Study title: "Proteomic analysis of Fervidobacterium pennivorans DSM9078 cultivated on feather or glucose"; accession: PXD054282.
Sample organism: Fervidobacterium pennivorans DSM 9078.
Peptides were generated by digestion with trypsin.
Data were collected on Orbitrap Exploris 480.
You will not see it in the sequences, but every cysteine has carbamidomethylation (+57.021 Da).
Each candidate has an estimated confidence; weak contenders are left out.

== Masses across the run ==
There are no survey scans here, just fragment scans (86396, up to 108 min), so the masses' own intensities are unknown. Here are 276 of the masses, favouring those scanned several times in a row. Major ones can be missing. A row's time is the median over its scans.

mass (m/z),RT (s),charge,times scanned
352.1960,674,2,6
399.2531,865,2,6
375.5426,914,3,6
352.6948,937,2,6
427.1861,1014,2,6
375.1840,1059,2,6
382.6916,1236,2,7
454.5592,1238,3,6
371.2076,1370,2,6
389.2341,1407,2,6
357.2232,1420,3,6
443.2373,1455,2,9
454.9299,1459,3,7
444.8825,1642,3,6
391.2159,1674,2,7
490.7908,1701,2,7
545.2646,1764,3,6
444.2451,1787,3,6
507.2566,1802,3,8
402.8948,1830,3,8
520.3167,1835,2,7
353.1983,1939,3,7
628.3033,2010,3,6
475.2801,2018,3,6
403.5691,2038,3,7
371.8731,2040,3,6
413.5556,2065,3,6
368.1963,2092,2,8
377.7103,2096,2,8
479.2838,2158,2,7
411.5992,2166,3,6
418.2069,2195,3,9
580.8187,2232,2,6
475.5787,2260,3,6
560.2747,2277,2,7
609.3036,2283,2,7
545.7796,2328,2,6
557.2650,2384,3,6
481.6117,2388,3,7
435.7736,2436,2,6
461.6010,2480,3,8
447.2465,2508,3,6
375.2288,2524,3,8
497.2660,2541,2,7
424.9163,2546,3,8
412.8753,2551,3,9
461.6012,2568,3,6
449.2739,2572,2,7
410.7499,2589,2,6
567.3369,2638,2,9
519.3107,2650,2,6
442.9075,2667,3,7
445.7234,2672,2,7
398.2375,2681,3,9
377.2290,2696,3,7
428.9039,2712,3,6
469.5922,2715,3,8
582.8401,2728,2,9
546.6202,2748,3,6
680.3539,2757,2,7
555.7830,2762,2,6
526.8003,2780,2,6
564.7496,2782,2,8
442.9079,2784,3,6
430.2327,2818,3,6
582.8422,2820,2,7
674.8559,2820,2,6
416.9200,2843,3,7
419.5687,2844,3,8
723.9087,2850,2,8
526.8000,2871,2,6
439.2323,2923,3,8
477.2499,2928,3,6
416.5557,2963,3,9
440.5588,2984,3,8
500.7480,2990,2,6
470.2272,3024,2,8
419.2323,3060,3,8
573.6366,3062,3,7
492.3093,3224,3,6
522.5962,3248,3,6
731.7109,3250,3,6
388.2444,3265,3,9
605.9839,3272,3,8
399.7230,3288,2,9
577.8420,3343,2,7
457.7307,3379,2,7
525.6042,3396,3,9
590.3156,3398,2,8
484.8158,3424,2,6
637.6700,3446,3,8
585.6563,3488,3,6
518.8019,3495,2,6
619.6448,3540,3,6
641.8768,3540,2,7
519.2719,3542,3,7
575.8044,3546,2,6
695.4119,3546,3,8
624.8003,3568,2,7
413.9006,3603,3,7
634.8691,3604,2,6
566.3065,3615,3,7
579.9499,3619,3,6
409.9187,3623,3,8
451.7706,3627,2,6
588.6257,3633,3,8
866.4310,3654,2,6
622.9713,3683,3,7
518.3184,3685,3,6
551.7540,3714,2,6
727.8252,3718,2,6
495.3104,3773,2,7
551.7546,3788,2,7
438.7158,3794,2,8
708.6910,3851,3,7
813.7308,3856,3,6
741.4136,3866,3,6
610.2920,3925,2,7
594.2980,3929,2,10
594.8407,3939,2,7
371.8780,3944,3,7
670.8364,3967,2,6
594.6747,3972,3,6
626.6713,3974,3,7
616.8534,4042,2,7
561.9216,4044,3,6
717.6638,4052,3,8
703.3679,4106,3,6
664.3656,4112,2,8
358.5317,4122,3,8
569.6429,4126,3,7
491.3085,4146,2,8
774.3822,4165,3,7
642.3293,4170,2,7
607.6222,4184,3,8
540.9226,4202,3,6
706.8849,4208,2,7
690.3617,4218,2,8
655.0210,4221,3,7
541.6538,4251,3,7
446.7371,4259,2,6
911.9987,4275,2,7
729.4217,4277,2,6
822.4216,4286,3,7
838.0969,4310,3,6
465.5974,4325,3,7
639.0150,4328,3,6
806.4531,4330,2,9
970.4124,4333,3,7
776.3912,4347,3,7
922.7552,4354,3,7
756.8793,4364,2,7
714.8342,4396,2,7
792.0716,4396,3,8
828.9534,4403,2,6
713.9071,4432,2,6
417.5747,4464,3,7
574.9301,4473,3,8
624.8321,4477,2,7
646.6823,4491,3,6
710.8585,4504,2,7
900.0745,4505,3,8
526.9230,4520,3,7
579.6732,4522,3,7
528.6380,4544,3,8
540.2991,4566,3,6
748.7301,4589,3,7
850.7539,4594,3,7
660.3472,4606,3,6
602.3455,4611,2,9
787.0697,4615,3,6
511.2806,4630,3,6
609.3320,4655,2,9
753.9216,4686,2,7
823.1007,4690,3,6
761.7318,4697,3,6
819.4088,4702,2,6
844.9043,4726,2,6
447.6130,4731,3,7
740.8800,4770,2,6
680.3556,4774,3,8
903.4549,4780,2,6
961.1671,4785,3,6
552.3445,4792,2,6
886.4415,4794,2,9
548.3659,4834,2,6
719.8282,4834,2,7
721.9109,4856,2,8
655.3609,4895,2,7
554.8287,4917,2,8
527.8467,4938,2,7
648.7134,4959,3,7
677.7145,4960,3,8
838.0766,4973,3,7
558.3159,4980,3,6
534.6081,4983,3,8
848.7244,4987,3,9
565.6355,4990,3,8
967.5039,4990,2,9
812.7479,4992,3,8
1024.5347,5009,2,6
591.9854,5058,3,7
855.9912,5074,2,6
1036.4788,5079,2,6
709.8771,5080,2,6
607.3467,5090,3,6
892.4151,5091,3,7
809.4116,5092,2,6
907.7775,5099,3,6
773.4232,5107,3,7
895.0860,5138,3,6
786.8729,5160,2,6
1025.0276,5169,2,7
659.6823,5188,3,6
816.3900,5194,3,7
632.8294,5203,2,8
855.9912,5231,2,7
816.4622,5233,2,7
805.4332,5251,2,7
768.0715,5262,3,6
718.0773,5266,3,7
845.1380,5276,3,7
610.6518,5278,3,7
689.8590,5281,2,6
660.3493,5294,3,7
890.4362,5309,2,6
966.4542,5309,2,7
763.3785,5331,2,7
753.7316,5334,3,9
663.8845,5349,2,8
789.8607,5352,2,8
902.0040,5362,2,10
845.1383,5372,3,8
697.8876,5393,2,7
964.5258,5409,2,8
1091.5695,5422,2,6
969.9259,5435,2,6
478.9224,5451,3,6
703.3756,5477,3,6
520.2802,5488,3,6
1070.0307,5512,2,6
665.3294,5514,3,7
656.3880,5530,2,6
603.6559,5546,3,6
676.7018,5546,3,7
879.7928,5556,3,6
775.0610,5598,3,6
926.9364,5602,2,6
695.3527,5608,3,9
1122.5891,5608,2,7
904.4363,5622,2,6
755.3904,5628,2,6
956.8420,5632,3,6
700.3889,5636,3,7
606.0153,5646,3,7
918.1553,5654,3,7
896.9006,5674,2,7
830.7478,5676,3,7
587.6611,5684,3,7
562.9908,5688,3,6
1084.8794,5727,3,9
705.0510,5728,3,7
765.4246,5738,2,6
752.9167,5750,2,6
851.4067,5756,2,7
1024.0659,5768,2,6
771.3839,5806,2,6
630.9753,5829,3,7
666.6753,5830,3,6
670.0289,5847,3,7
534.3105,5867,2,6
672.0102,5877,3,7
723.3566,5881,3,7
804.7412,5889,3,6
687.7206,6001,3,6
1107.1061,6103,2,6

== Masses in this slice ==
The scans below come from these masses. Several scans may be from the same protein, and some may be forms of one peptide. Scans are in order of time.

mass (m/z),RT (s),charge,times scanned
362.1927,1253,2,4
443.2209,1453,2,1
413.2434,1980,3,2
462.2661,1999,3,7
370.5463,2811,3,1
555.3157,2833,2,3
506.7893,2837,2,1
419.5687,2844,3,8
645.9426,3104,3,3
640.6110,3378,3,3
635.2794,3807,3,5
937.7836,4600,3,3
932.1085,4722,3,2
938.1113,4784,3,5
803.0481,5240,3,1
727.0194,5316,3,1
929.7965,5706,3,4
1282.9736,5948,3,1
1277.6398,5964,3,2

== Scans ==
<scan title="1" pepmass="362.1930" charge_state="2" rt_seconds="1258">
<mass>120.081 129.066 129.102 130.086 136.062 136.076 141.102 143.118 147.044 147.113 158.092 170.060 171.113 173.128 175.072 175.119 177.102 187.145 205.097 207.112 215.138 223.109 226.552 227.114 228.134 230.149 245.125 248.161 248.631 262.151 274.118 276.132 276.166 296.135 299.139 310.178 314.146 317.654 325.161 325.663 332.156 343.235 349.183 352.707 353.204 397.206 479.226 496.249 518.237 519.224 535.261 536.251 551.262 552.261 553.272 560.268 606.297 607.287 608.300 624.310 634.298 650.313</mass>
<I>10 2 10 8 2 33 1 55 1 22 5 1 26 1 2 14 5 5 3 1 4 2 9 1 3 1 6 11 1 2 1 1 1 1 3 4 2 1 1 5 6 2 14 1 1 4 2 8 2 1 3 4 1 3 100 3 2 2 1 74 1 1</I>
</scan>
What it could be: {"VAGFSSR": "99%"}
Protein: Fervidolysin (fls, Q93LQ6)
Annotated peaks: 120.081 is imm F; 129.066 is internal AG; 143.118 is a2; 158.092 is y1-NH3; 171.113 is b2; 175.072 is internal SS; 175.119 is y1; 177.102 is internal GF-CO; 205.097 is internal GF; 228.134 is b3; 245.125 is y2-NH3; 248.631 is y4++; 262.151 is y2; 276.132 is internal AGF; 332.156 is y3-NH3; 349.183 is y3; 479.226 is y4-NH3; 496.249 is y4; 535.261 is y5-H2O; 536.251 is y5-NH3; 553.272 is y5; 606.297 is y6-H2O; 607.287 is y6-NH3; 624.310 is y6

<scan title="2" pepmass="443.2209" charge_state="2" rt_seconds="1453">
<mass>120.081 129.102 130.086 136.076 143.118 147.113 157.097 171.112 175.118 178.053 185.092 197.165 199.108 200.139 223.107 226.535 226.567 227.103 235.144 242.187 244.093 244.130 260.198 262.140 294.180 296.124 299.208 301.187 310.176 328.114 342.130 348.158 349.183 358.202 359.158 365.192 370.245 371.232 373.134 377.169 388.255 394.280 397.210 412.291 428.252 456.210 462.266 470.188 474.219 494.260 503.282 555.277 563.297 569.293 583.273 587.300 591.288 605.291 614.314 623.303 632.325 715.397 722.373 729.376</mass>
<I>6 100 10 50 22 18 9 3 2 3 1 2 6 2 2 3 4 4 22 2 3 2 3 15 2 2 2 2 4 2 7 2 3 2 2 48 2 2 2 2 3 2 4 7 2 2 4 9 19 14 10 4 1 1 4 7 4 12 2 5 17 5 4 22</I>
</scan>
What it could be: {"YVEPSYK": "99%"}
Protein: Fervidolysin (fls, Q93LQ6)
Annotated peaks: 129.102 is y1-H2O; 130.086 is y1-NH3; 136.076 is imm Y; 147.113 is y1; 235.144 is a2; 310.176 is y2; 348.158 is internal PSY; 397.210 is y3; 494.260 is y4; 605.291 is y5-H2O; 623.303 is y5; 722.373 is y6
Likely interfering peptide: GVPEDQLK (2+), giving 157.097 is b2; 260.198 is y2; 388.255 is y3; 503.282 is y4; 632.325 is y5; 729.376 is y6

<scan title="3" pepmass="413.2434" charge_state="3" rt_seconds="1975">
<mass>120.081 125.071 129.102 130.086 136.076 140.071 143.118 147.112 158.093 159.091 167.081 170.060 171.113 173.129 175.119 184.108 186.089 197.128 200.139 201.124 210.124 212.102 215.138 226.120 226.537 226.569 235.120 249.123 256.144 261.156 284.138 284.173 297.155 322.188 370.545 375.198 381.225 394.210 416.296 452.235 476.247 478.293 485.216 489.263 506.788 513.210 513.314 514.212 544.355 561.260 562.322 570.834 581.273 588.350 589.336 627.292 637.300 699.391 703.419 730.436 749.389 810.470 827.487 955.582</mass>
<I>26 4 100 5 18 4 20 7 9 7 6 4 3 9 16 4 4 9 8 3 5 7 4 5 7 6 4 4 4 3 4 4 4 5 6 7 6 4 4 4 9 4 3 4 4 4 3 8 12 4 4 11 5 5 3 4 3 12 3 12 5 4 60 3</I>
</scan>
What it could be: {"PNAKPWQIRK": "99%"}
Protein: Fervidolysin (fls, Q93LQ6)
Annotated peaks: 129.102 is y1-H2O; 130.086 is y1-NH3; 147.112 is y1; 159.091 is imm W; 184.108 is a2; 200.139 is y3-NH3++; 212.102 is b2; 394.210 is b4-NH3; 416.296 is y3; 478.293 is y7++; 544.355 is y4; 562.322 is y9-NH3++; 570.834 is y9++; 730.436 is y5; 827.487 is y6; 955.582 is y7

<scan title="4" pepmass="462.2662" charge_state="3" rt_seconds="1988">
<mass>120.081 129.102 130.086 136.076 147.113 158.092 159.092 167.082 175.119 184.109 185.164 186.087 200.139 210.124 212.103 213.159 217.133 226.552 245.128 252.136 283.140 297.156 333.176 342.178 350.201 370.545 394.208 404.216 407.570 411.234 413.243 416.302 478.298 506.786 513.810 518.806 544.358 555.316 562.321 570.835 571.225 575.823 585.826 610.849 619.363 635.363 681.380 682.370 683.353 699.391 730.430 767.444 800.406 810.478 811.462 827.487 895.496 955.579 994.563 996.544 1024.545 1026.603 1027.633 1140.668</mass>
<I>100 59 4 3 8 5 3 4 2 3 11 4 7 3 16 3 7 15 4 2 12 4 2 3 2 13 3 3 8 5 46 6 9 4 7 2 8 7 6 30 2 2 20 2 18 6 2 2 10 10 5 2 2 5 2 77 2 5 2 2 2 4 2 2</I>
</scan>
Compared with scan 3, the neutral mass is about 147.07 Da heavier. Recurring here: scan 3's y1, y3, y4, y5, y6, y7, y7++ and y9++.
What it could be: {"FPNAKPWQIRK": "99%"}
Protein: Fervidolysin (fls, Q93LQ6)
Annotated peaks: 120.081 is imm F; 129.102 is y1-H2O; 130.086 is y1-NH3; 147.113 is y1; 158.092 is internal NA-CO; 159.092 is imm W; 184.109 is internal PN-CO; 186.087 is internal NA; 200.139 is y3-NH3++; 212.103 is internal PN; 217.133 is a2; 245.128 is b2; 283.140 is internal PNA; 411.234 is internal PNAK; 413.243 is y10+++; 416.302 is y3; 478.298 is y7++; 513.810 is y8++; 544.358 is y4; 562.321 is y9-NH3++; 570.835 is y9++; 610.849 is b10-H2O++; 619.363 is y10++; 681.380 is internal PWQIR; 730.430 is y5; 810.478 is y6-NH3; 827.487 is y6; 955.579 is y7; 1026.603 is y8; 1140.668 is y9

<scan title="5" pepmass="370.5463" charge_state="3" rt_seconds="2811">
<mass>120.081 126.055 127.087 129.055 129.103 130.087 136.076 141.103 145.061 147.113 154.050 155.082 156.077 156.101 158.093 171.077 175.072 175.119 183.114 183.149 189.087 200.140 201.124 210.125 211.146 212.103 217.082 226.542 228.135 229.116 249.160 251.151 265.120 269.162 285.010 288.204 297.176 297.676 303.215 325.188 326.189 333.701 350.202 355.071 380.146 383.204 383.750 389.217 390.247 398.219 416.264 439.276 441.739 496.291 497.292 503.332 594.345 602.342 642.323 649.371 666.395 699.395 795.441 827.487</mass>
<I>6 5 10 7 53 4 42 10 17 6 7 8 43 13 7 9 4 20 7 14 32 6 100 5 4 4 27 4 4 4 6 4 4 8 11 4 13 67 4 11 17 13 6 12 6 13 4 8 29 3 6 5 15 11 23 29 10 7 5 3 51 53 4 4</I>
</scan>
Against scan 3, this peptide measures about 128.09 Da lighter. Recurring here: scan 3's b2. Moved by the same mass: that scan's y3 to 288.204 (y2 here), y4 to 416.264 (y3 here), y5 to 602.342 (y4 here), y6 to 699.395 (y5 here), y7 to 827.487 (y6 here).
What it could be: {"PNAKPWQIR": "90%"}
Protein: Fervidolysin (fls, Q93LQ6)
Annotated peaks: 158.093 is y1-NH3; 175.119 is y1; 212.103 is b2; 288.204 is y2; 350.202 is y5++; 416.264 is y3; 602.342 is y4; 699.395 is y5; 827.487 is y6

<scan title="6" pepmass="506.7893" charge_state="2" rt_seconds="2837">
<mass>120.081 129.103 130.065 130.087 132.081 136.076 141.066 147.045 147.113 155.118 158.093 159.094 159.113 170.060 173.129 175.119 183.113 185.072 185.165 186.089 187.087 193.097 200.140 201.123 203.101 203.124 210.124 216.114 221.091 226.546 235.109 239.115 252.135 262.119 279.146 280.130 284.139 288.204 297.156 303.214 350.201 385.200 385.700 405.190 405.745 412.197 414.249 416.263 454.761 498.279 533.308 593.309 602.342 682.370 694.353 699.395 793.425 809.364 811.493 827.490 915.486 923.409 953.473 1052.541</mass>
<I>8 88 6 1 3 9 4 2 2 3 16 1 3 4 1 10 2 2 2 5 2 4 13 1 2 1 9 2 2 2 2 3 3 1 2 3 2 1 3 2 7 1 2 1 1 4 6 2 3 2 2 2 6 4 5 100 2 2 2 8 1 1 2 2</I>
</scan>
Relative to scan 5, the neutral mass is about 97.05 Da lighter. Shared peaks include scan 5's y1, y2, y3, y4, y5, y5++ and y6.
What it could be: {"NAKPWQIR": "99%"}
Protein: Fervidolysin (fls, Q93LQ6)
Annotated peaks: 158.093 is a2; 159.094 is imm W; 175.119 is y1; 186.089 is b2; 200.140 is internal AK; 284.139 is internal PW; 288.204 is y2; 297.156 is b3-NH3; 350.201 is y5++; 412.197 is internal PWQ; 414.249 is y6++; 416.263 is y3; 498.279 is precursor-NH3++; 602.342 is y4; 682.370 is y5-NH3; 699.395 is y5; 827.490 is y6

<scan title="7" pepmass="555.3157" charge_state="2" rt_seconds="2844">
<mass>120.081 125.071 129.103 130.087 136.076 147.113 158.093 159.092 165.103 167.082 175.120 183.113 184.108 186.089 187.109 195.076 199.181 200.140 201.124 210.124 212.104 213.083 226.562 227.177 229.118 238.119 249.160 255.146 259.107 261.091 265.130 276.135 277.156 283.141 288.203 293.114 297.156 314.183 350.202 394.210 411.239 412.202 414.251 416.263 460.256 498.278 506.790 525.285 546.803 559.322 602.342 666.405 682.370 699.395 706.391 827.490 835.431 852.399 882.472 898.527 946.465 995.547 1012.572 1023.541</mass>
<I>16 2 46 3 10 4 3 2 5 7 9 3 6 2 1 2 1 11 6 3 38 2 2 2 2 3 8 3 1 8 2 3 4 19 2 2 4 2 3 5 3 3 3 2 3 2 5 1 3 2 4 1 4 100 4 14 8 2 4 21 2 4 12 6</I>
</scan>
The same neutral mass as scan 5, in a different charge state. Recurring here: scan 5's b2, y1, y2, y3, y4, y5, y5++ and y6.
What it could be: {"PNAKPWQIR": "99%"}
Protein: Fervidolysin (fls, Q93LQ6)
Annotated peaks: 158.093 is y1-NH3; 159.092 is imm W; 175.120 is y1; 184.108 is a2; 186.089 is internal NA; 195.076 is b2-NH3; 200.140 is internal AK; 212.104 is b2; 255.146 is a3; 265.130 is b3-H2O; 283.141 is b3; 288.203 is y2; 314.183 is internal NAK; 350.202 is y5++; 394.210 is b4-NH3; 411.239 is b4; 412.202 is internal PWQ; 414.251 is y6++; 416.263 is y3; 498.278 is y8-NH3++; 506.790 is y8++; 525.285 is internal PWQI; 546.803 is precursor-NH3++; 602.342 is y4; 682.370 is y5-NH3; 699.395 is y5; 827.490 is y6; 898.527 is y7; 995.547 is y8-NH3; 1012.572 is y8

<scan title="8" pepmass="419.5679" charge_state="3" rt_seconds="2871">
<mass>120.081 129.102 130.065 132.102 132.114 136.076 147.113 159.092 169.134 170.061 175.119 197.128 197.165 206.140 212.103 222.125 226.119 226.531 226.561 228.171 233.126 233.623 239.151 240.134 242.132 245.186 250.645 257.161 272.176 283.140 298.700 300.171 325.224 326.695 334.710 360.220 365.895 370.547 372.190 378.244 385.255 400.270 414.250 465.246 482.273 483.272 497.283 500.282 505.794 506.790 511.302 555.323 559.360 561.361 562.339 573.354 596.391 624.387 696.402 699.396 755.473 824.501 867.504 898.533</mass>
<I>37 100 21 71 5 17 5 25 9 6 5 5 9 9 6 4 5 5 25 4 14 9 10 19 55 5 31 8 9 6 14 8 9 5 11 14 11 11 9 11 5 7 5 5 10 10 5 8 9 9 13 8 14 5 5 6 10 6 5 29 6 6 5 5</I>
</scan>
Relative to scan 4, this peptide measures about 128.09 Da lighter. Shifted by that mass, divided by the ion's charge: that scan's y6 to 699.396 (y5 here), y7++ to 414.250 (y6++ here), y9++ to 506.790 (y8++ here), y10++ to 555.323 (y9++ here), y10+++ to 370.547 (y9+++ here).
What it could be: {"FPNAKPWQIR": "90%"}
Protein: Fervidolysin (fls, Q93LQ6)
Annotated peaks: 120.081 is imm F; 159.092 is imm W; 175.119 is y1; 370.547 is y9+++; 414.250 is y6++; 506.790 is y8++; 555.323 is y9++; 699.396 is y5; 898.533 is y7

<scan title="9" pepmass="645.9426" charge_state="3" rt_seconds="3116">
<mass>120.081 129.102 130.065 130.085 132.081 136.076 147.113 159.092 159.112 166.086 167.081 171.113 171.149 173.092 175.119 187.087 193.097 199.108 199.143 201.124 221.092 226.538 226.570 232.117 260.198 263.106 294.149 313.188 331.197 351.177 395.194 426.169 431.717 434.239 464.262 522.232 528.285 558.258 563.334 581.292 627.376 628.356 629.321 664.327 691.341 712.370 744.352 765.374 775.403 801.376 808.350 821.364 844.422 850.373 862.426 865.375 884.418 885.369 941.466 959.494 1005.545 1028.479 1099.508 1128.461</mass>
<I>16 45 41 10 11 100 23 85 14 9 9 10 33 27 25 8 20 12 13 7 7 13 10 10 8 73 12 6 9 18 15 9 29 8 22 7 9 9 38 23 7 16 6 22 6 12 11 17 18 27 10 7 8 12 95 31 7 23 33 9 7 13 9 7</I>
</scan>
What it could be: {"VM[+15.9949]NHSWGGWGYSYTM[+15.9949]K": "90%"}
Protein: Fervidolysin (fls, Q93LQ6)
Annotated peaks: 129.102 is y1-H2O; 130.085 is y1-NH3; 136.076 is imm Y; 147.113 is y1; 159.092 is imm W; 294.149 is y2; 331.197 is y3-CH4SO; 395.194 is y3; 558.258 is y4; 581.292 is y5-CH4SO; 744.352 is y6-CH4SO; 801.376 is y7-CH4SO; 808.350 is y6; 821.364 is b8-CH4SO; 865.375 is y7; 885.369 is b8; 1128.461 is b10

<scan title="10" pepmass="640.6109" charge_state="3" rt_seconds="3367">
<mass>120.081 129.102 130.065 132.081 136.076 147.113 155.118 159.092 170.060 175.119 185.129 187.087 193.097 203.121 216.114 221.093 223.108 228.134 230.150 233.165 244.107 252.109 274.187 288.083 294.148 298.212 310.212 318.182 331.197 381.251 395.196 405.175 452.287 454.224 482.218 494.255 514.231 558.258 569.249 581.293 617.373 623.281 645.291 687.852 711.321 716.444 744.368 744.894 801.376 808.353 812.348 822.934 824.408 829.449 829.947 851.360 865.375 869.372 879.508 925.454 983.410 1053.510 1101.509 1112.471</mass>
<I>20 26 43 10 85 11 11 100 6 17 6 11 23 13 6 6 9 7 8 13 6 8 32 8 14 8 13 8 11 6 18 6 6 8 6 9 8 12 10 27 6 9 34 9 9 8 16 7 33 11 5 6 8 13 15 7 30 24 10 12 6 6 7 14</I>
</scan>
Against scan 9, the neutral mass is about 16.00 Da lighter. Recurring here: scan 9's y1, y2, y3, y4, y6 and y7. Shifted by that mass: scan 9's b8 to 869.372, b10 to 1112.471.
What it could be: {"VMNHSWGGWGYSYTM[+15.9949]K": "99%"}
Protein: Fervidolysin (fls, Q93LQ6)
Annotated peaks: 129.102 is y1-H2O; 136.076 is imm Y; 147.113 is y1; 159.092 is imm W; 193.097 is internal GY-CO; 203.121 is a2; 216.114 is internal WG-CO; 221.093 is internal GY; 230.150 is y2-CH4SO; 244.107 is internal WG; 252.109 is internal NH; 294.148 is y2; 331.197 is y3-CH4SO; 395.196 is y3; 454.224 is a4; 482.218 is b4; 558.258 is y4; 569.249 is b5; 581.293 is y5-CH4SO; 645.291 is y5; 801.376 is y7-CH4SO; 808.353 is y6; 812.348 is b7; 851.360 is b8-H2O; 865.375 is y7; 869.372 is b8; 1112.471 is b10

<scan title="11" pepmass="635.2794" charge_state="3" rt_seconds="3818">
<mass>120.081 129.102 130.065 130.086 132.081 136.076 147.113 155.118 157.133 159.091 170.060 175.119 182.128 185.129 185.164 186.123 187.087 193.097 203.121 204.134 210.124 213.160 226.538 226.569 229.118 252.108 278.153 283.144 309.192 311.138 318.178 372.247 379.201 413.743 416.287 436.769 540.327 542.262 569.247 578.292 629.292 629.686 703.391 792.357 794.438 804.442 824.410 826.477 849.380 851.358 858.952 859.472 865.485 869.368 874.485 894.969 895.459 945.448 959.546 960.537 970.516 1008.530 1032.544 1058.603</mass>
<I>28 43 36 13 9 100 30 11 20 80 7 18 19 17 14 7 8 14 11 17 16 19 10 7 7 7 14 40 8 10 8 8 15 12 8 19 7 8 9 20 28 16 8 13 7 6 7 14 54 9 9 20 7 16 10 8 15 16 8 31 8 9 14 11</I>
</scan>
Compared with scan 10, this peptide measures about 15.99 Da lighter. The peaks in common include scan 10's b5, b8 and y1. Moved by the same mass: scan 10's y2 to 278.153, y3 to 379.201, y4 to 542.262, y5 to 629.292, y6 to 792.357.
What it could be: {"VMNHSWGGWGYSYTMK": "99%"}
Protein: Fervidolysin (fls, Q93LQ6)
Annotated peaks: 129.102 is y1-H2O; 130.086 is y1-NH3; 136.076 is imm Y; 147.113 is y1; 159.091 is imm W; 203.121 is a2; 278.153 is y2; 379.201 is y3; 542.262 is y4; 569.247 is b5; 629.292 is y5; 792.357 is y6; 849.380 is y7; 851.358 is b8-H2O; 869.368 is b8

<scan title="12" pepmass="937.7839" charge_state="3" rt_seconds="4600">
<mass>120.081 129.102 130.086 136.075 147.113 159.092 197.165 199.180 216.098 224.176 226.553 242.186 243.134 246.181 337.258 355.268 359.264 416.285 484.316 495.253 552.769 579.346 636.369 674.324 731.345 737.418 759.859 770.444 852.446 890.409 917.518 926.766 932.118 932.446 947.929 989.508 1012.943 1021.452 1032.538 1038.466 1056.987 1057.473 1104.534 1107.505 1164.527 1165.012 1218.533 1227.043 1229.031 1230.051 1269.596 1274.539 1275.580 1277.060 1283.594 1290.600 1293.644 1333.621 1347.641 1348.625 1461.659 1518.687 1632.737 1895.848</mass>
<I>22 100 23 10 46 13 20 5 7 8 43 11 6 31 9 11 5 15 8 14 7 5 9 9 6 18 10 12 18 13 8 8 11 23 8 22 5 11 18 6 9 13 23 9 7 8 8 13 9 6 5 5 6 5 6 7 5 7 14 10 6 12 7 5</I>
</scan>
What it could be: {"KLLENTAFDFNGNGWDHDTGYGLVK": "99%"}
Protein: Fervidolysin (fls, Q93LQ6)
Annotated peaks: 120.081 is imm F; 129.102 is y1-H2O; 130.086 is y1-NH3; 136.075 is imm Y; 147.113 is y1; 159.092 is imm W; 216.098 is internal NT; 224.176 is b2-H2O; 242.186 is b2; 243.134 is internal LE; 246.181 is y2; 337.258 is b3-H2O; 355.268 is b3; 359.264 is y3; 416.285 is y4; 484.316 is b4; 495.253 is y9++; 552.769 is y10++; 579.346 is y5; 636.369 is y6; 674.324 is y12++; 731.345 is y13++; 737.418 is y7; 759.859 is y14++; 770.444 is b7; 852.446 is y8; 890.409 is y16++; 917.518 is b8; 932.118 is precursor-NH3+++; 932.446 is precursor-NH3+++ iso1; 947.929 is y17++; 989.508 is y9; 1012.943 is y18-NH3++; 1021.452 is y18++; 1032.538 is b9; 1056.987 is y19++; 1104.534 is y10; 1107.505 is y20++; 1164.527 is y21++; 1218.533 is b22-NH3++; 1227.043 is b22++; 1229.031 is y22++; 1277.060 is y23-NH3++; 1283.594 is b23++; 1290.600 is y11; 1293.644 is b11; 1333.621 is b12-NH3; 1347.641 is y12; 1461.659 is y13; 1518.687 is y14; 1632.737 is y15

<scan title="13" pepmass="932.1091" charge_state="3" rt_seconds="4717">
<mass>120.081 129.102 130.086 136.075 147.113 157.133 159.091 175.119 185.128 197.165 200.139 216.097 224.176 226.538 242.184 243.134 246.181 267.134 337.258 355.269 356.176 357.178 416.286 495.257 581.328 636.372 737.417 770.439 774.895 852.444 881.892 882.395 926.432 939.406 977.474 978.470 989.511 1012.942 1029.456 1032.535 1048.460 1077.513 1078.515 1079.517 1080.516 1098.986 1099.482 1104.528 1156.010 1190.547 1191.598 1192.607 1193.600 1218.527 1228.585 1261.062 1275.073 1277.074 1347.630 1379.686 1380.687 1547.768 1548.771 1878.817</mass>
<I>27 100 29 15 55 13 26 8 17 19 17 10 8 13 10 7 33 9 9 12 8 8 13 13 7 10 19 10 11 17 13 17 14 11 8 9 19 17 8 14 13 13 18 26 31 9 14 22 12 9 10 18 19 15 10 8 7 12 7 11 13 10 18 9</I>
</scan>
What it could be: {"KLLENTAFDFN[-17.0265]GNGWDHDTGYGLVK": "35%", "KLLENTAFDFNGN[-17.0265]GWDHDTGYGLVK": "35%"}
Protein: Fervidolysin (fls, Q93LQ6), if the peptide is right
Annotated peaks (best match): 120.081 is imm F; 129.102 is y1-H2O; 130.086 is y1-NH3; 136.075 is imm Y; 147.113 is y1; 159.091 is imm W; 216.097 is internal NT; 224.176 is b2-H2O; 242.184 is b2; 243.134 is internal LE; 246.181 is y2; 337.258 is b3-H2O; 355.269 is b3; 357.178 is internal LEN; 416.286 is y4; 495.257 is y9++; 581.328 is b5-NH3; 636.372 is y6; 737.417 is y7; 770.439 is b7; 852.444 is y8; 881.892 is y16++; 882.395 is y16++ iso1; 926.432 is precursor-NH3+++; 939.406 is y17++; 989.511 is y9; 1012.942 is y18++; 1029.456 is b18++; 1032.535 is b9; 1048.460 is y19++; 1098.986 is y20++; 1099.482 is b20-H2O++; 1104.528 is y10; 1156.010 is y21++; 1218.527 is b22++; 1275.073 is b23++; 1277.074 is y23++; 1347.630 is y12

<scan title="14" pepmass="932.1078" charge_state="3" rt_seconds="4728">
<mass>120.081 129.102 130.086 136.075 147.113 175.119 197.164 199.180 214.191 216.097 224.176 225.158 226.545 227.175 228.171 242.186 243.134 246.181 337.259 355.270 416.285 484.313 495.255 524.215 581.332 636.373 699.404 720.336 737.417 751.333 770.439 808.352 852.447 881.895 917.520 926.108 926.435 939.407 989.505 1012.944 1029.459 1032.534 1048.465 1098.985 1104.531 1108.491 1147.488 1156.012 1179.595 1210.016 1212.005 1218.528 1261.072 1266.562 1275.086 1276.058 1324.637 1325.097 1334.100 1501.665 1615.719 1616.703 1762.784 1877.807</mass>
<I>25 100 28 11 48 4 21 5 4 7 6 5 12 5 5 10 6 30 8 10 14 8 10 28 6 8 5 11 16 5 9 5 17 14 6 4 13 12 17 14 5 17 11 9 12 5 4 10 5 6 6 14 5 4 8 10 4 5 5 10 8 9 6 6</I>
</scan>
Relative to scan 12, this peptide measures about 17.03 Da lighter. Shared peaks include that scan's y2, y4, y6, y7, y8, y9, y9++ and y10. Moved by the same mass, divided by the ion's charge: that scan's b22++ to 1218.528, b23++ to 1275.086, y14 to 1501.665, y14++ to 751.333, y15 to 1615.719.
What it could be: {"KLLENTAFDFNGN[-17.0265]GWDHDTGYGLVK": "65%", "KLLENTAFDFN[-17.0265]GNGWDHDTGYGLVK": "5%"}
Protein: Fervidolysin (fls, Q93LQ6), if the peptide is right
Annotated peaks (best match): 120.081 is imm F; 129.102 is y1-H2O; 130.086 is y1-NH3; 136.075 is imm Y; 147.113 is y1; 199.180 is internal LL-CO; 214.191 is a2; 216.097 is internal NT; 224.176 is b2-H2O; 225.158 is b2-NH3; 227.175 is internal LL; 228.171 is y2-H2O; 242.186 is b2; 243.134 is internal LE; 246.181 is y2; 337.259 is b3-H2O; 355.270 is b3; 416.285 is y4; 484.313 is b4; 495.255 is y9++; 524.215 is internal FDFN; 581.332 is b5-NH3; 636.373 is y6; 699.404 is b6; 737.417 is y7; 751.333 is y14++; 770.439 is b7; 808.352 is y15++; 852.447 is y8; 881.895 is y16++; 926.108 is precursor-H2O+++; 926.435 is precursor-NH3+++; 939.407 is y17++; 989.505 is y9; 1012.944 is y18++; 1029.459 is b18++; 1032.534 is b9; 1048.465 is y19++; 1098.985 is y20++; 1104.531 is y10; 1108.491 is b20++; 1147.488 is y21-NH3++; 1156.012 is y21++; 1179.595 is b10; 1210.016 is b22-NH3++; 1212.005 is y22-NH3++; 1218.528 is b22++; 1266.562 is b23-NH3++; 1275.086 is b23++; 1325.097 is y24-NH3++; 1501.665 is y14; 1615.719 is y15; 1762.784 is y16; 1877.807 is y17

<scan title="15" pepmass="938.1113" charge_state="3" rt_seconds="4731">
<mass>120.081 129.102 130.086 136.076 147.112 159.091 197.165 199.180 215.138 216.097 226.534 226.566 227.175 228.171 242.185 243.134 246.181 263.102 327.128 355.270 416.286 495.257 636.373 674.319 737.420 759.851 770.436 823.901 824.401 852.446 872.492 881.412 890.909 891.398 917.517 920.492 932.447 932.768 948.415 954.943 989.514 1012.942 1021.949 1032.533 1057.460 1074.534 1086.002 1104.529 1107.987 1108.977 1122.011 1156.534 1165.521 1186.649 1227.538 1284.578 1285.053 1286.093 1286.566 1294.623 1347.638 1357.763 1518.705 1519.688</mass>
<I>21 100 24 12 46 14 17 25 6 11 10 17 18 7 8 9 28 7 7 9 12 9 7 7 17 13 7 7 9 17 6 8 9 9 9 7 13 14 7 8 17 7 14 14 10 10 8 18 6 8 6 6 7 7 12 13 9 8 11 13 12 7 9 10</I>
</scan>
Relative to scan 12, this peptide measures about 0.98 Da heavier. Shared peaks include scan 12's y8, y9, y9++, y10, y12, y12++, y14 and y14++. Moved by the same mass, divided by the ion's charge: that scan's b11 to 1294.623, b22++ to 1227.538, y16++ to 890.909, y17++ to 948.415, y18++ to 1021.949.
What it could be: {"KLLENTAFDFN[+0.9840]GNGWDHDTGYGLVK": "95%"}
Protein: Fervidolysin (fls, Q93LQ6)
Annotated peaks: 120.081 is imm F; 129.102 is y1-H2O; 130.086 is y1-NH3; 136.076 is imm Y; 147.112 is y1; 159.091 is imm W; 199.180 is internal LL-CO; 215.138 is internal LE-CO; 216.097 is internal NT; 227.175 is internal LL; 228.171 is y2-H2O; 242.185 is b2; 243.134 is internal LE; 246.181 is y2; 263.102 is internal FD; 355.270 is b3; 416.286 is y4; 495.257 is y9++; 636.373 is y6; 674.319 is y12++; 737.420 is y7; 759.851 is y14++; 770.436 is b7; 852.446 is y8; 890.909 is y16++; 917.517 is b8; 932.447 is precursor-NH3+++; 948.415 is y17++; 989.514 is y9; 1012.942 is y18-H2O++; 1021.949 is y18++; 1032.533 is b9; 1057.460 is y19++; 1104.529 is y10; 1107.987 is y20++; 1108.977 is b20-NH3++; 1227.538 is b22++; 1286.093 is y23++; 1294.623 is b11; 1347.638 is y12; 1518.705 is y14

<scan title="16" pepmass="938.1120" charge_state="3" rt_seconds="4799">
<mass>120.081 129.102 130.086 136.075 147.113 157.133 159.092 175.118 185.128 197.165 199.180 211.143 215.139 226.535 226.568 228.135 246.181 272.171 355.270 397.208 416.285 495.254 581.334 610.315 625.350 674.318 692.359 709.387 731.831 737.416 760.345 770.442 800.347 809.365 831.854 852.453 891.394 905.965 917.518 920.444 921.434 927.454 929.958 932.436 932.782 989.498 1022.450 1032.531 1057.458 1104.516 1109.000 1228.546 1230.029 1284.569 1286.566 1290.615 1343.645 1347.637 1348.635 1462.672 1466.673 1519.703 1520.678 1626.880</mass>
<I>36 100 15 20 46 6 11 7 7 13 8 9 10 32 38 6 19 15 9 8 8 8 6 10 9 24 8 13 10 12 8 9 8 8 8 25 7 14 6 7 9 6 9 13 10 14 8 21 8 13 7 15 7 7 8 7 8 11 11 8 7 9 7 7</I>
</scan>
Same precursor as scan 15. A modification may sit on another residue here, which would move the fragments between the two sites. Recurring here: that scan's y7, y8, y9, y9++, y10, y12, y12++ and y19++.
What it could be: {"KLLENTAFDFNGN[+0.9840]GWDHDTGYGLVK": "98%"}
Protein: Fervidolysin (fls, Q93LQ6)
Annotated peaks: 120.081 is imm F; 129.102 is y1-H2O; 130.086 is y1-NH3; 136.075 is imm Y; 147.113 is y1; 159.092 is imm W; 246.181 is y2; 355.270 is b3; 416.285 is y4; 495.254 is y9++; 581.334 is b5-NH3; 674.318 is y12++; 731.831 is y13++; 737.416 is y7; 760.345 is y14++; 770.442 is b7; 852.453 is y8; 917.518 is b8; 932.436 is precursor-NH3+++; 989.498 is y9; 1032.531 is b9; 1057.458 is y19++; 1104.516 is y10; 1109.000 is b20-NH3++; 1290.615 is y11; 1347.637 is y12; 1348.635 is y12 iso1; 1462.672 is y13; 1519.703 is y14

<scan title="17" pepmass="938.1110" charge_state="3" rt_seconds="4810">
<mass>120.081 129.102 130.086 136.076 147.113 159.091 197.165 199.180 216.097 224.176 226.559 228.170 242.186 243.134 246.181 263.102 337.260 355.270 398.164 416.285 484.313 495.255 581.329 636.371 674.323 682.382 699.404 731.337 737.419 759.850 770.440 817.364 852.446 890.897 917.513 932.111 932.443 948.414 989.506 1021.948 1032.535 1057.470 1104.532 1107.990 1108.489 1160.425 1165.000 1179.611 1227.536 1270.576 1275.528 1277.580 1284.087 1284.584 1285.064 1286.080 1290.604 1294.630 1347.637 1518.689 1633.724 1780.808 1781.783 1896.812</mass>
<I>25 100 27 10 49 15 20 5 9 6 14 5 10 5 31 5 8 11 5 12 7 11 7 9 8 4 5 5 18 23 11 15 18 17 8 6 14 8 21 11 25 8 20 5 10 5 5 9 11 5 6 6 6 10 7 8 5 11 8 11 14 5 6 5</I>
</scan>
Same precursor as scan 15. Shared peaks include that scan's y14, y14++, y16++, y17++, y18++, y19++, y20++ and y23++.
What it could be: {"KLLENTAFDFN[+0.9840]GNGWDHDTGYGLVK": "99%"}
Protein: Fervidolysin (fls, Q93LQ6)
Annotated peaks: 120.081 is imm F; 129.102 is y1-H2O; 130.086 is y1-NH3; 136.076 is imm Y; 147.113 is y1; 159.091 is imm W; 216.097 is internal NT; 224.176 is b2-H2O; 228.170 is y2-H2O; 242.186 is b2; 243.134 is internal LE; 246.181 is y2; 263.102 is internal FD; 337.260 is b3-H2O; 355.270 is b3; 416.285 is y4; 484.313 is b4; 495.255 is y9++; 581.329 is b5-NH3; 636.371 is y6; 674.323 is y12++; 682.382 is b6-NH3; 699.404 is b6; 731.337 is y13++; 737.419 is y7; 759.850 is y14++; 770.440 is b7; 817.364 is y15++; 852.446 is y8; 890.897 is y16++; 917.513 is b8; 932.111 is precursor-H2O+++; 932.443 is precursor-NH3+++; 948.414 is y17++; 989.506 is y9; 1021.948 is y18++; 1032.535 is b9; 1057.470 is y19++; 1104.532 is y10; 1107.990 is y20++; 1108.489 is b20-H2O++; 1165.000 is y21++; 1179.611 is b10; 1227.536 is b22++; 1284.087 is b23++; 1284.584 is b23++ iso1; 1286.080 is y23++; 1290.604 is y11; 1294.630 is b11; 1347.637 is y12; 1518.689 is y14; 1633.724 is y15; 1780.808 is y16

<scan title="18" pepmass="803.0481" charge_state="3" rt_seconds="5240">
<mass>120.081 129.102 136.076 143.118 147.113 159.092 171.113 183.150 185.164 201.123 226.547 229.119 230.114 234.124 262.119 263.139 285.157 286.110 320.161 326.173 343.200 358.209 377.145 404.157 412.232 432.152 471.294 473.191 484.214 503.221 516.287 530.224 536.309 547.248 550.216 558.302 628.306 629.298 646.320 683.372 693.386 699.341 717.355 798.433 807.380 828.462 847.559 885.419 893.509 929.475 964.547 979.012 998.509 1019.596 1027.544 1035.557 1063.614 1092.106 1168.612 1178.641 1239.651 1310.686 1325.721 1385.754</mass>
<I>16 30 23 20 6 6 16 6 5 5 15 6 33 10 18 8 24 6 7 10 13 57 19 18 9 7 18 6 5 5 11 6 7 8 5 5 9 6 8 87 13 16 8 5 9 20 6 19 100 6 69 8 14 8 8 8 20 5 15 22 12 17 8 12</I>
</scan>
What it could be: {"GGNGYVGDDYVAAGIIWATDHGAK": "90%"}
Protein: Fervidolysin (fls, Q93LQ6)
Annotated peaks: 129.102 is y1-H2O; 136.076 is imm Y; 147.113 is y1; 159.092 is imm W; 201.123 is y2-NH3; 412.232 is y4; 432.152 is b5-NH3; 628.306 is y6; 699.341 is y7; 885.419 is y8; 998.509 is y9; 1168.612 is y11; 1239.651 is y12; 1310.686 is y13

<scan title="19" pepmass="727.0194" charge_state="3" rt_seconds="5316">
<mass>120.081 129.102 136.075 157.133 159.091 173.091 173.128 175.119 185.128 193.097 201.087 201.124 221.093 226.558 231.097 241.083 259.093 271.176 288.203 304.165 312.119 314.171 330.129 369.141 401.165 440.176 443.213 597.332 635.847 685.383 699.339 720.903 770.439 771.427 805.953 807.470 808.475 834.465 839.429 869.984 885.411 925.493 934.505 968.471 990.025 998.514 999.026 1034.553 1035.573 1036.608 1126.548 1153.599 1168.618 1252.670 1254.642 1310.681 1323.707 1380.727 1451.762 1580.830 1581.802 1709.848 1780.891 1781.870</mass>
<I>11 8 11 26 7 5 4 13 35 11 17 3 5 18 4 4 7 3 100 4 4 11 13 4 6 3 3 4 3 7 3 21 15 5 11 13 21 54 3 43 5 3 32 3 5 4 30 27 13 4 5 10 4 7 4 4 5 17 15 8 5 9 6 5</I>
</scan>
Against scan 18, this peptide measures about 228.09 Da lighter. Shared peaks include that scan's y7, y8, y9, y11 and y13.
What it could be: {"GYVGDDYVAAGIIWATDHGAK": "85%"}
Protein: Fervidolysin (fls, Q93LQ6)
Annotated peaks: 129.102 is y1-H2O; 136.075 is imm Y; 159.091 is imm W; 193.097 is a2; 201.124 is y2-NH3; 221.093 is b2; 443.213 is y8++; 699.339 is y7; 885.411 is y8; 998.514 is y9; 1168.618 is y11; 1310.681 is y13

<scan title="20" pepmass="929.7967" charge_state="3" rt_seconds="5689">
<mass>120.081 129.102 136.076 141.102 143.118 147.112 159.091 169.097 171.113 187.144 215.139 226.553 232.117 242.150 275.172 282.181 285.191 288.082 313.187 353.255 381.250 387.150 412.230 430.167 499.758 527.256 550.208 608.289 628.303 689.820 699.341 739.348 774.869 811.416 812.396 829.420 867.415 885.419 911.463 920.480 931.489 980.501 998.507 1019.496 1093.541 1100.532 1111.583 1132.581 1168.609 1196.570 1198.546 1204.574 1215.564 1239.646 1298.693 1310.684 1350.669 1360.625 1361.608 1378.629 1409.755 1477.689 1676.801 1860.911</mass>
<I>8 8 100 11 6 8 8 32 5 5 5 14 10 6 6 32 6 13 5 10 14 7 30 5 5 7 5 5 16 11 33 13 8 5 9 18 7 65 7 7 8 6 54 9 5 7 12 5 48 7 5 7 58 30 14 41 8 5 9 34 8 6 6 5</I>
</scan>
Relative to scan 18, the neutral mass is about 380.25 Da heavier. Recurring here: scan 18's y4, y6, y7, y8, y9, y11, y12 and y13.
What it could be: {"PALVGGNGYVGDDYVAAGIIWATDHGAK": "99%"}
Protein: Fervidolysin (fls, Q93LQ6)
Annotated peaks: 129.102 is y1-H2O; 136.076 is imm Y; 141.102 is a2; 143.118 is internal VA-CO; 147.112 is y1; 159.091 is imm W; 169.097 is b2; 171.113 is internal VA; 242.150 is internal VAA; 275.172 is y3; 282.181 is b3; 288.082 is internal GDD; 313.187 is internal AAGI; 353.255 is a4; 381.250 is b4; 387.150 is internal VGDD; 412.230 is y4; 499.758 is y9++; 527.256 is y5; 628.303 is y6; 699.341 is y7; 811.416 is b9-H2O; 812.396 is b9-NH3; 829.420 is b9; 867.415 is y8-H2O; 885.419 is y8; 911.463 is b10-NH3; 980.501 is y9-H2O; 998.507 is y9; 1100.532 is b12; 1111.583 is y10; 1168.609 is y11; 1198.546 is b13-NH3; 1215.564 is b13; 1239.646 is y12; 1310.684 is y13; 1360.625 is b14-H2O; 1361.608 is b14-NH3; 1378.629 is b14; 1409.755 is y14; 1477.689 is b15; 1676.801 is b18

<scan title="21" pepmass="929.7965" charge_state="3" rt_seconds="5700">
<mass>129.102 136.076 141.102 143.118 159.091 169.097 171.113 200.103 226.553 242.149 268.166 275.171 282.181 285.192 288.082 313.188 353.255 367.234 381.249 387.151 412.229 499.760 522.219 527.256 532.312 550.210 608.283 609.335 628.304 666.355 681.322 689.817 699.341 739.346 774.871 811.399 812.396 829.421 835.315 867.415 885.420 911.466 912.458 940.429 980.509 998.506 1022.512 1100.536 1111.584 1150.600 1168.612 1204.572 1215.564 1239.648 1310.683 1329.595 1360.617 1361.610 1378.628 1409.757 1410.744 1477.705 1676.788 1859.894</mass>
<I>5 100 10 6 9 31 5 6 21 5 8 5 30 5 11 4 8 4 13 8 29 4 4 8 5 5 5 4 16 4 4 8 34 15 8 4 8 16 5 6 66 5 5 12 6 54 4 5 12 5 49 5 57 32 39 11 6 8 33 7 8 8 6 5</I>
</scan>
Same precursor as scan 20 and at about the same time. The peaks in common include scan 20's y8, y9, y9++, y10, y11, y12, y13 and y14.
What it could be: {"PALVGGNGYVGDDYVAAGIIWATDHGAK": "99%"}
Protein: Fervidolysin (fls, Q93LQ6)
Annotated peaks: 129.102 is y1-H2O; 136.076 is imm Y; 141.102 is a2; 143.118 is internal VA-CO; 159.091 is imm W; 169.097 is b2; 171.113 is internal VA; 200.103 is internal AAG; 242.149 is internal VAA; 275.171 is y3; 282.181 is b3; 288.082 is internal GDD; 313.188 is internal AAGI; 353.255 is a4; 381.249 is b4; 387.151 is internal VGDD; 412.229 is y4; 499.760 is y9++; 527.256 is y5; 609.335 is b7; 628.304 is y6; 666.355 is b8; 699.341 is y7; 812.396 is b9-NH3; 829.421 is b9; 867.415 is y8-H2O; 885.420 is y8; 911.466 is b10-NH3; 998.506 is y9; 1100.536 is b12; 1111.584 is y10; 1150.600 is y11-H2O; 1168.612 is y11; 1215.564 is b13; 1239.648 is y12; 1310.683 is y13; 1360.617 is b14-H2O; 1361.610 is b14-NH3; 1378.628 is b14; 1409.757 is y14; 1477.705 is b15; 1676.788 is b18; 1859.894 is y18

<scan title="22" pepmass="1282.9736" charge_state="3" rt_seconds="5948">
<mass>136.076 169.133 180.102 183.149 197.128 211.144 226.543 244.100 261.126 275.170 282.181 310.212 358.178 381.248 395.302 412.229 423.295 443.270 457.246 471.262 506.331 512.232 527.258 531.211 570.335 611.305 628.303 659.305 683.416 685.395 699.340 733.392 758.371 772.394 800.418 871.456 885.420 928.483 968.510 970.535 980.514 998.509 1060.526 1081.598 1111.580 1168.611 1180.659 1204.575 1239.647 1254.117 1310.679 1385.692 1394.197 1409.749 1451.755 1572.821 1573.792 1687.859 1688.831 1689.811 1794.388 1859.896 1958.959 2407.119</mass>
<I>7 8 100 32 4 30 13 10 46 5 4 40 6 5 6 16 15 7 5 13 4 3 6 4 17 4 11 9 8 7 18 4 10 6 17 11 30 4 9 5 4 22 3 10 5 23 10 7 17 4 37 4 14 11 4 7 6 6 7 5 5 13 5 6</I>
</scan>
Relative to scan 20, the neutral mass is about 1059.53 Da heavier. The peaks in common include that scan's y7, y8, y9, y10, y11, y12, y13 and y14.
What it could be: {"IM[+15.9949]PIVIFDDPALVGGNGYVGDDYVAAGIIWATDHGAK": "99%"}
Protein: Fervidolysin (fls, Q93LQ6)
Annotated peaks: 136.076 is imm Y; 183.149 is internal PI-CO; 197.128 is b2-CH4SO; 211.144 is internal PI; 261.126 is b2; 275.170 is y3; 282.181 is internal PAL; 310.212 is internal PIV; 358.178 is b3; 381.248 is internal PALV; 412.229 is y4; 423.295 is internal PIVI; 443.270 is a4; 457.246 is internal M[+15.9949]PIV; 471.262 is b4; 506.331 is b5-CH4SO; 527.258 is y5; 570.335 is b5; 628.303 is y6; 683.416 is b6; 685.395 is internal PIVIFD; 699.340 is y7; 885.420 is y8; 998.509 is y9; 1060.526 is b9; 1111.580 is y10; 1168.611 is y11; 1239.647 is y12; 1310.679 is y13; 1385.692 is y28-NH3++; 1394.197 is y28++; 1409.749 is y14; 1572.821 is y15; 1687.859 is y16; 1688.831 is y33++; 1859.896 is y18; 1958.959 is y19; 2407.119 is y24

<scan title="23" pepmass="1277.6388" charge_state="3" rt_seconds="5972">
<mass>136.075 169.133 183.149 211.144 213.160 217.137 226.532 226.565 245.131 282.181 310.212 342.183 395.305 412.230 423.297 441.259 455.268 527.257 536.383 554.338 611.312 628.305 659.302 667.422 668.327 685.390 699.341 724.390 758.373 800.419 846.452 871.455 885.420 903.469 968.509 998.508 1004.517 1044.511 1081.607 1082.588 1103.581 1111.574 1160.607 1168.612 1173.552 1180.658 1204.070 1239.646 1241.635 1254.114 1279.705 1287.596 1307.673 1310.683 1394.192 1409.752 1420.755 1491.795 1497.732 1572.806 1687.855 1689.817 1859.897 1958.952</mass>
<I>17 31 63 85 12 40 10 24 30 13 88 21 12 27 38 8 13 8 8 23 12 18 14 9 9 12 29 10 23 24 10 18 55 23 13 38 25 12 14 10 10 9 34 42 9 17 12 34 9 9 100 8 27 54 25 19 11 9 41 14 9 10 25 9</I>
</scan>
Relative to scan 22, this peptide measures about 16.00 Da lighter. The peaks in common include scan 22's y12, y13, y14, y15, y16, y18, y19 and y28++. Shifted by that mass: that scan's b3 to 342.183, b4 to 455.268, b5 to 554.338, b6 to 667.422.
What it could be: {"IMPIVIFDDPALVGGNGYVGDDYVAAGIIWATDHGAK": "99%"}
Protein: Fervidolysin (fls, Q93LQ6)
Annotated peaks: 136.075 is imm Y; 217.137 is a2; 245.131 is b2; 282.181 is internal PAL; 310.212 is internal PIV; 342.183 is b3; 412.230 is y4; 423.297 is internal PIVI; 455.268 is b4; 527.257 is y5; 554.338 is b5; 628.305 is y6; 667.422 is b6; 685.390 is internal PIVIFD; 699.341 is y7; 885.420 is y8; 998.508 is y9; 1168.612 is y11; 1204.070 is y24++; 1239.646 is y12; 1310.683 is y13; 1394.192 is y28++; 1409.752 is y14; 1572.806 is y15; 1687.855 is y16; 1859.897 is y18; 1958.952 is y19

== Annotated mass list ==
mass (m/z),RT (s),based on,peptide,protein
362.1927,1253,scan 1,VAGFSSR,fls
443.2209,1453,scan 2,YVEPSYK,fls
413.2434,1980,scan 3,PNAKPWQIRK,fls
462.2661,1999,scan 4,FPNAKPWQIRK,fls
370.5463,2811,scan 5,PNAKPWQIR,fls
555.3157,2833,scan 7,PNAKPWQIR,fls
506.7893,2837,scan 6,NAKPWQIR,fls
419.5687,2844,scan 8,FPNAKPWQIR,fls
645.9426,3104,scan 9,VM[+15.9949]NHSWGGWGYSYTM[+15.9949]K,fls
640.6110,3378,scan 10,VMNHSWGGWGYSYTM[+15.9949]K,fls
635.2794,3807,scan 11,VMNHSWGGWGYSYTMK,fls
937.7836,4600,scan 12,KLLENTAFDFNGNGWDHDTGYGLVK,fls
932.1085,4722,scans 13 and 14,KLLENTAFDFNGN[-17.0265]GWDHDTGYGLVK (uncertain),"fls, if the peptide is right"
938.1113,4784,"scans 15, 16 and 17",KLLENTAFDFN[+0.9840]GNGWDHDTGYGLVK,fls
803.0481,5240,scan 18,GGNGYVGDDYVAAGIIWATDHGAK,fls
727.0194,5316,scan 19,GYVGDDYVAAGIIWATDHGAK,fls
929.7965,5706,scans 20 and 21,PALVGGNGYVGDDYVAAGIIWATDHGAK,fls
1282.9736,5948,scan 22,IM[+15.9949]PIVIFDDPALVGGNGYVGDDYVAAGIIWATDHGAK,fls
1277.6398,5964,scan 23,IMPIVIFDDPALVGGNGYVGDDYVAAGIIWATDHGAK,fls

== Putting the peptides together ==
- Scans 1, 2, 3, 4, 5, 6, 7, 8, 9, 10, 11, 12, 15, 16, 17, 18, 19, 20, 21, 22 and 23: 13 peptides of Fervidolysin (fls, Q93LQ6). These scans cover residues 119-125, 254-306, 356-362 and 426-460 of its 699 residues. Scans 13 and 14 may belong here too.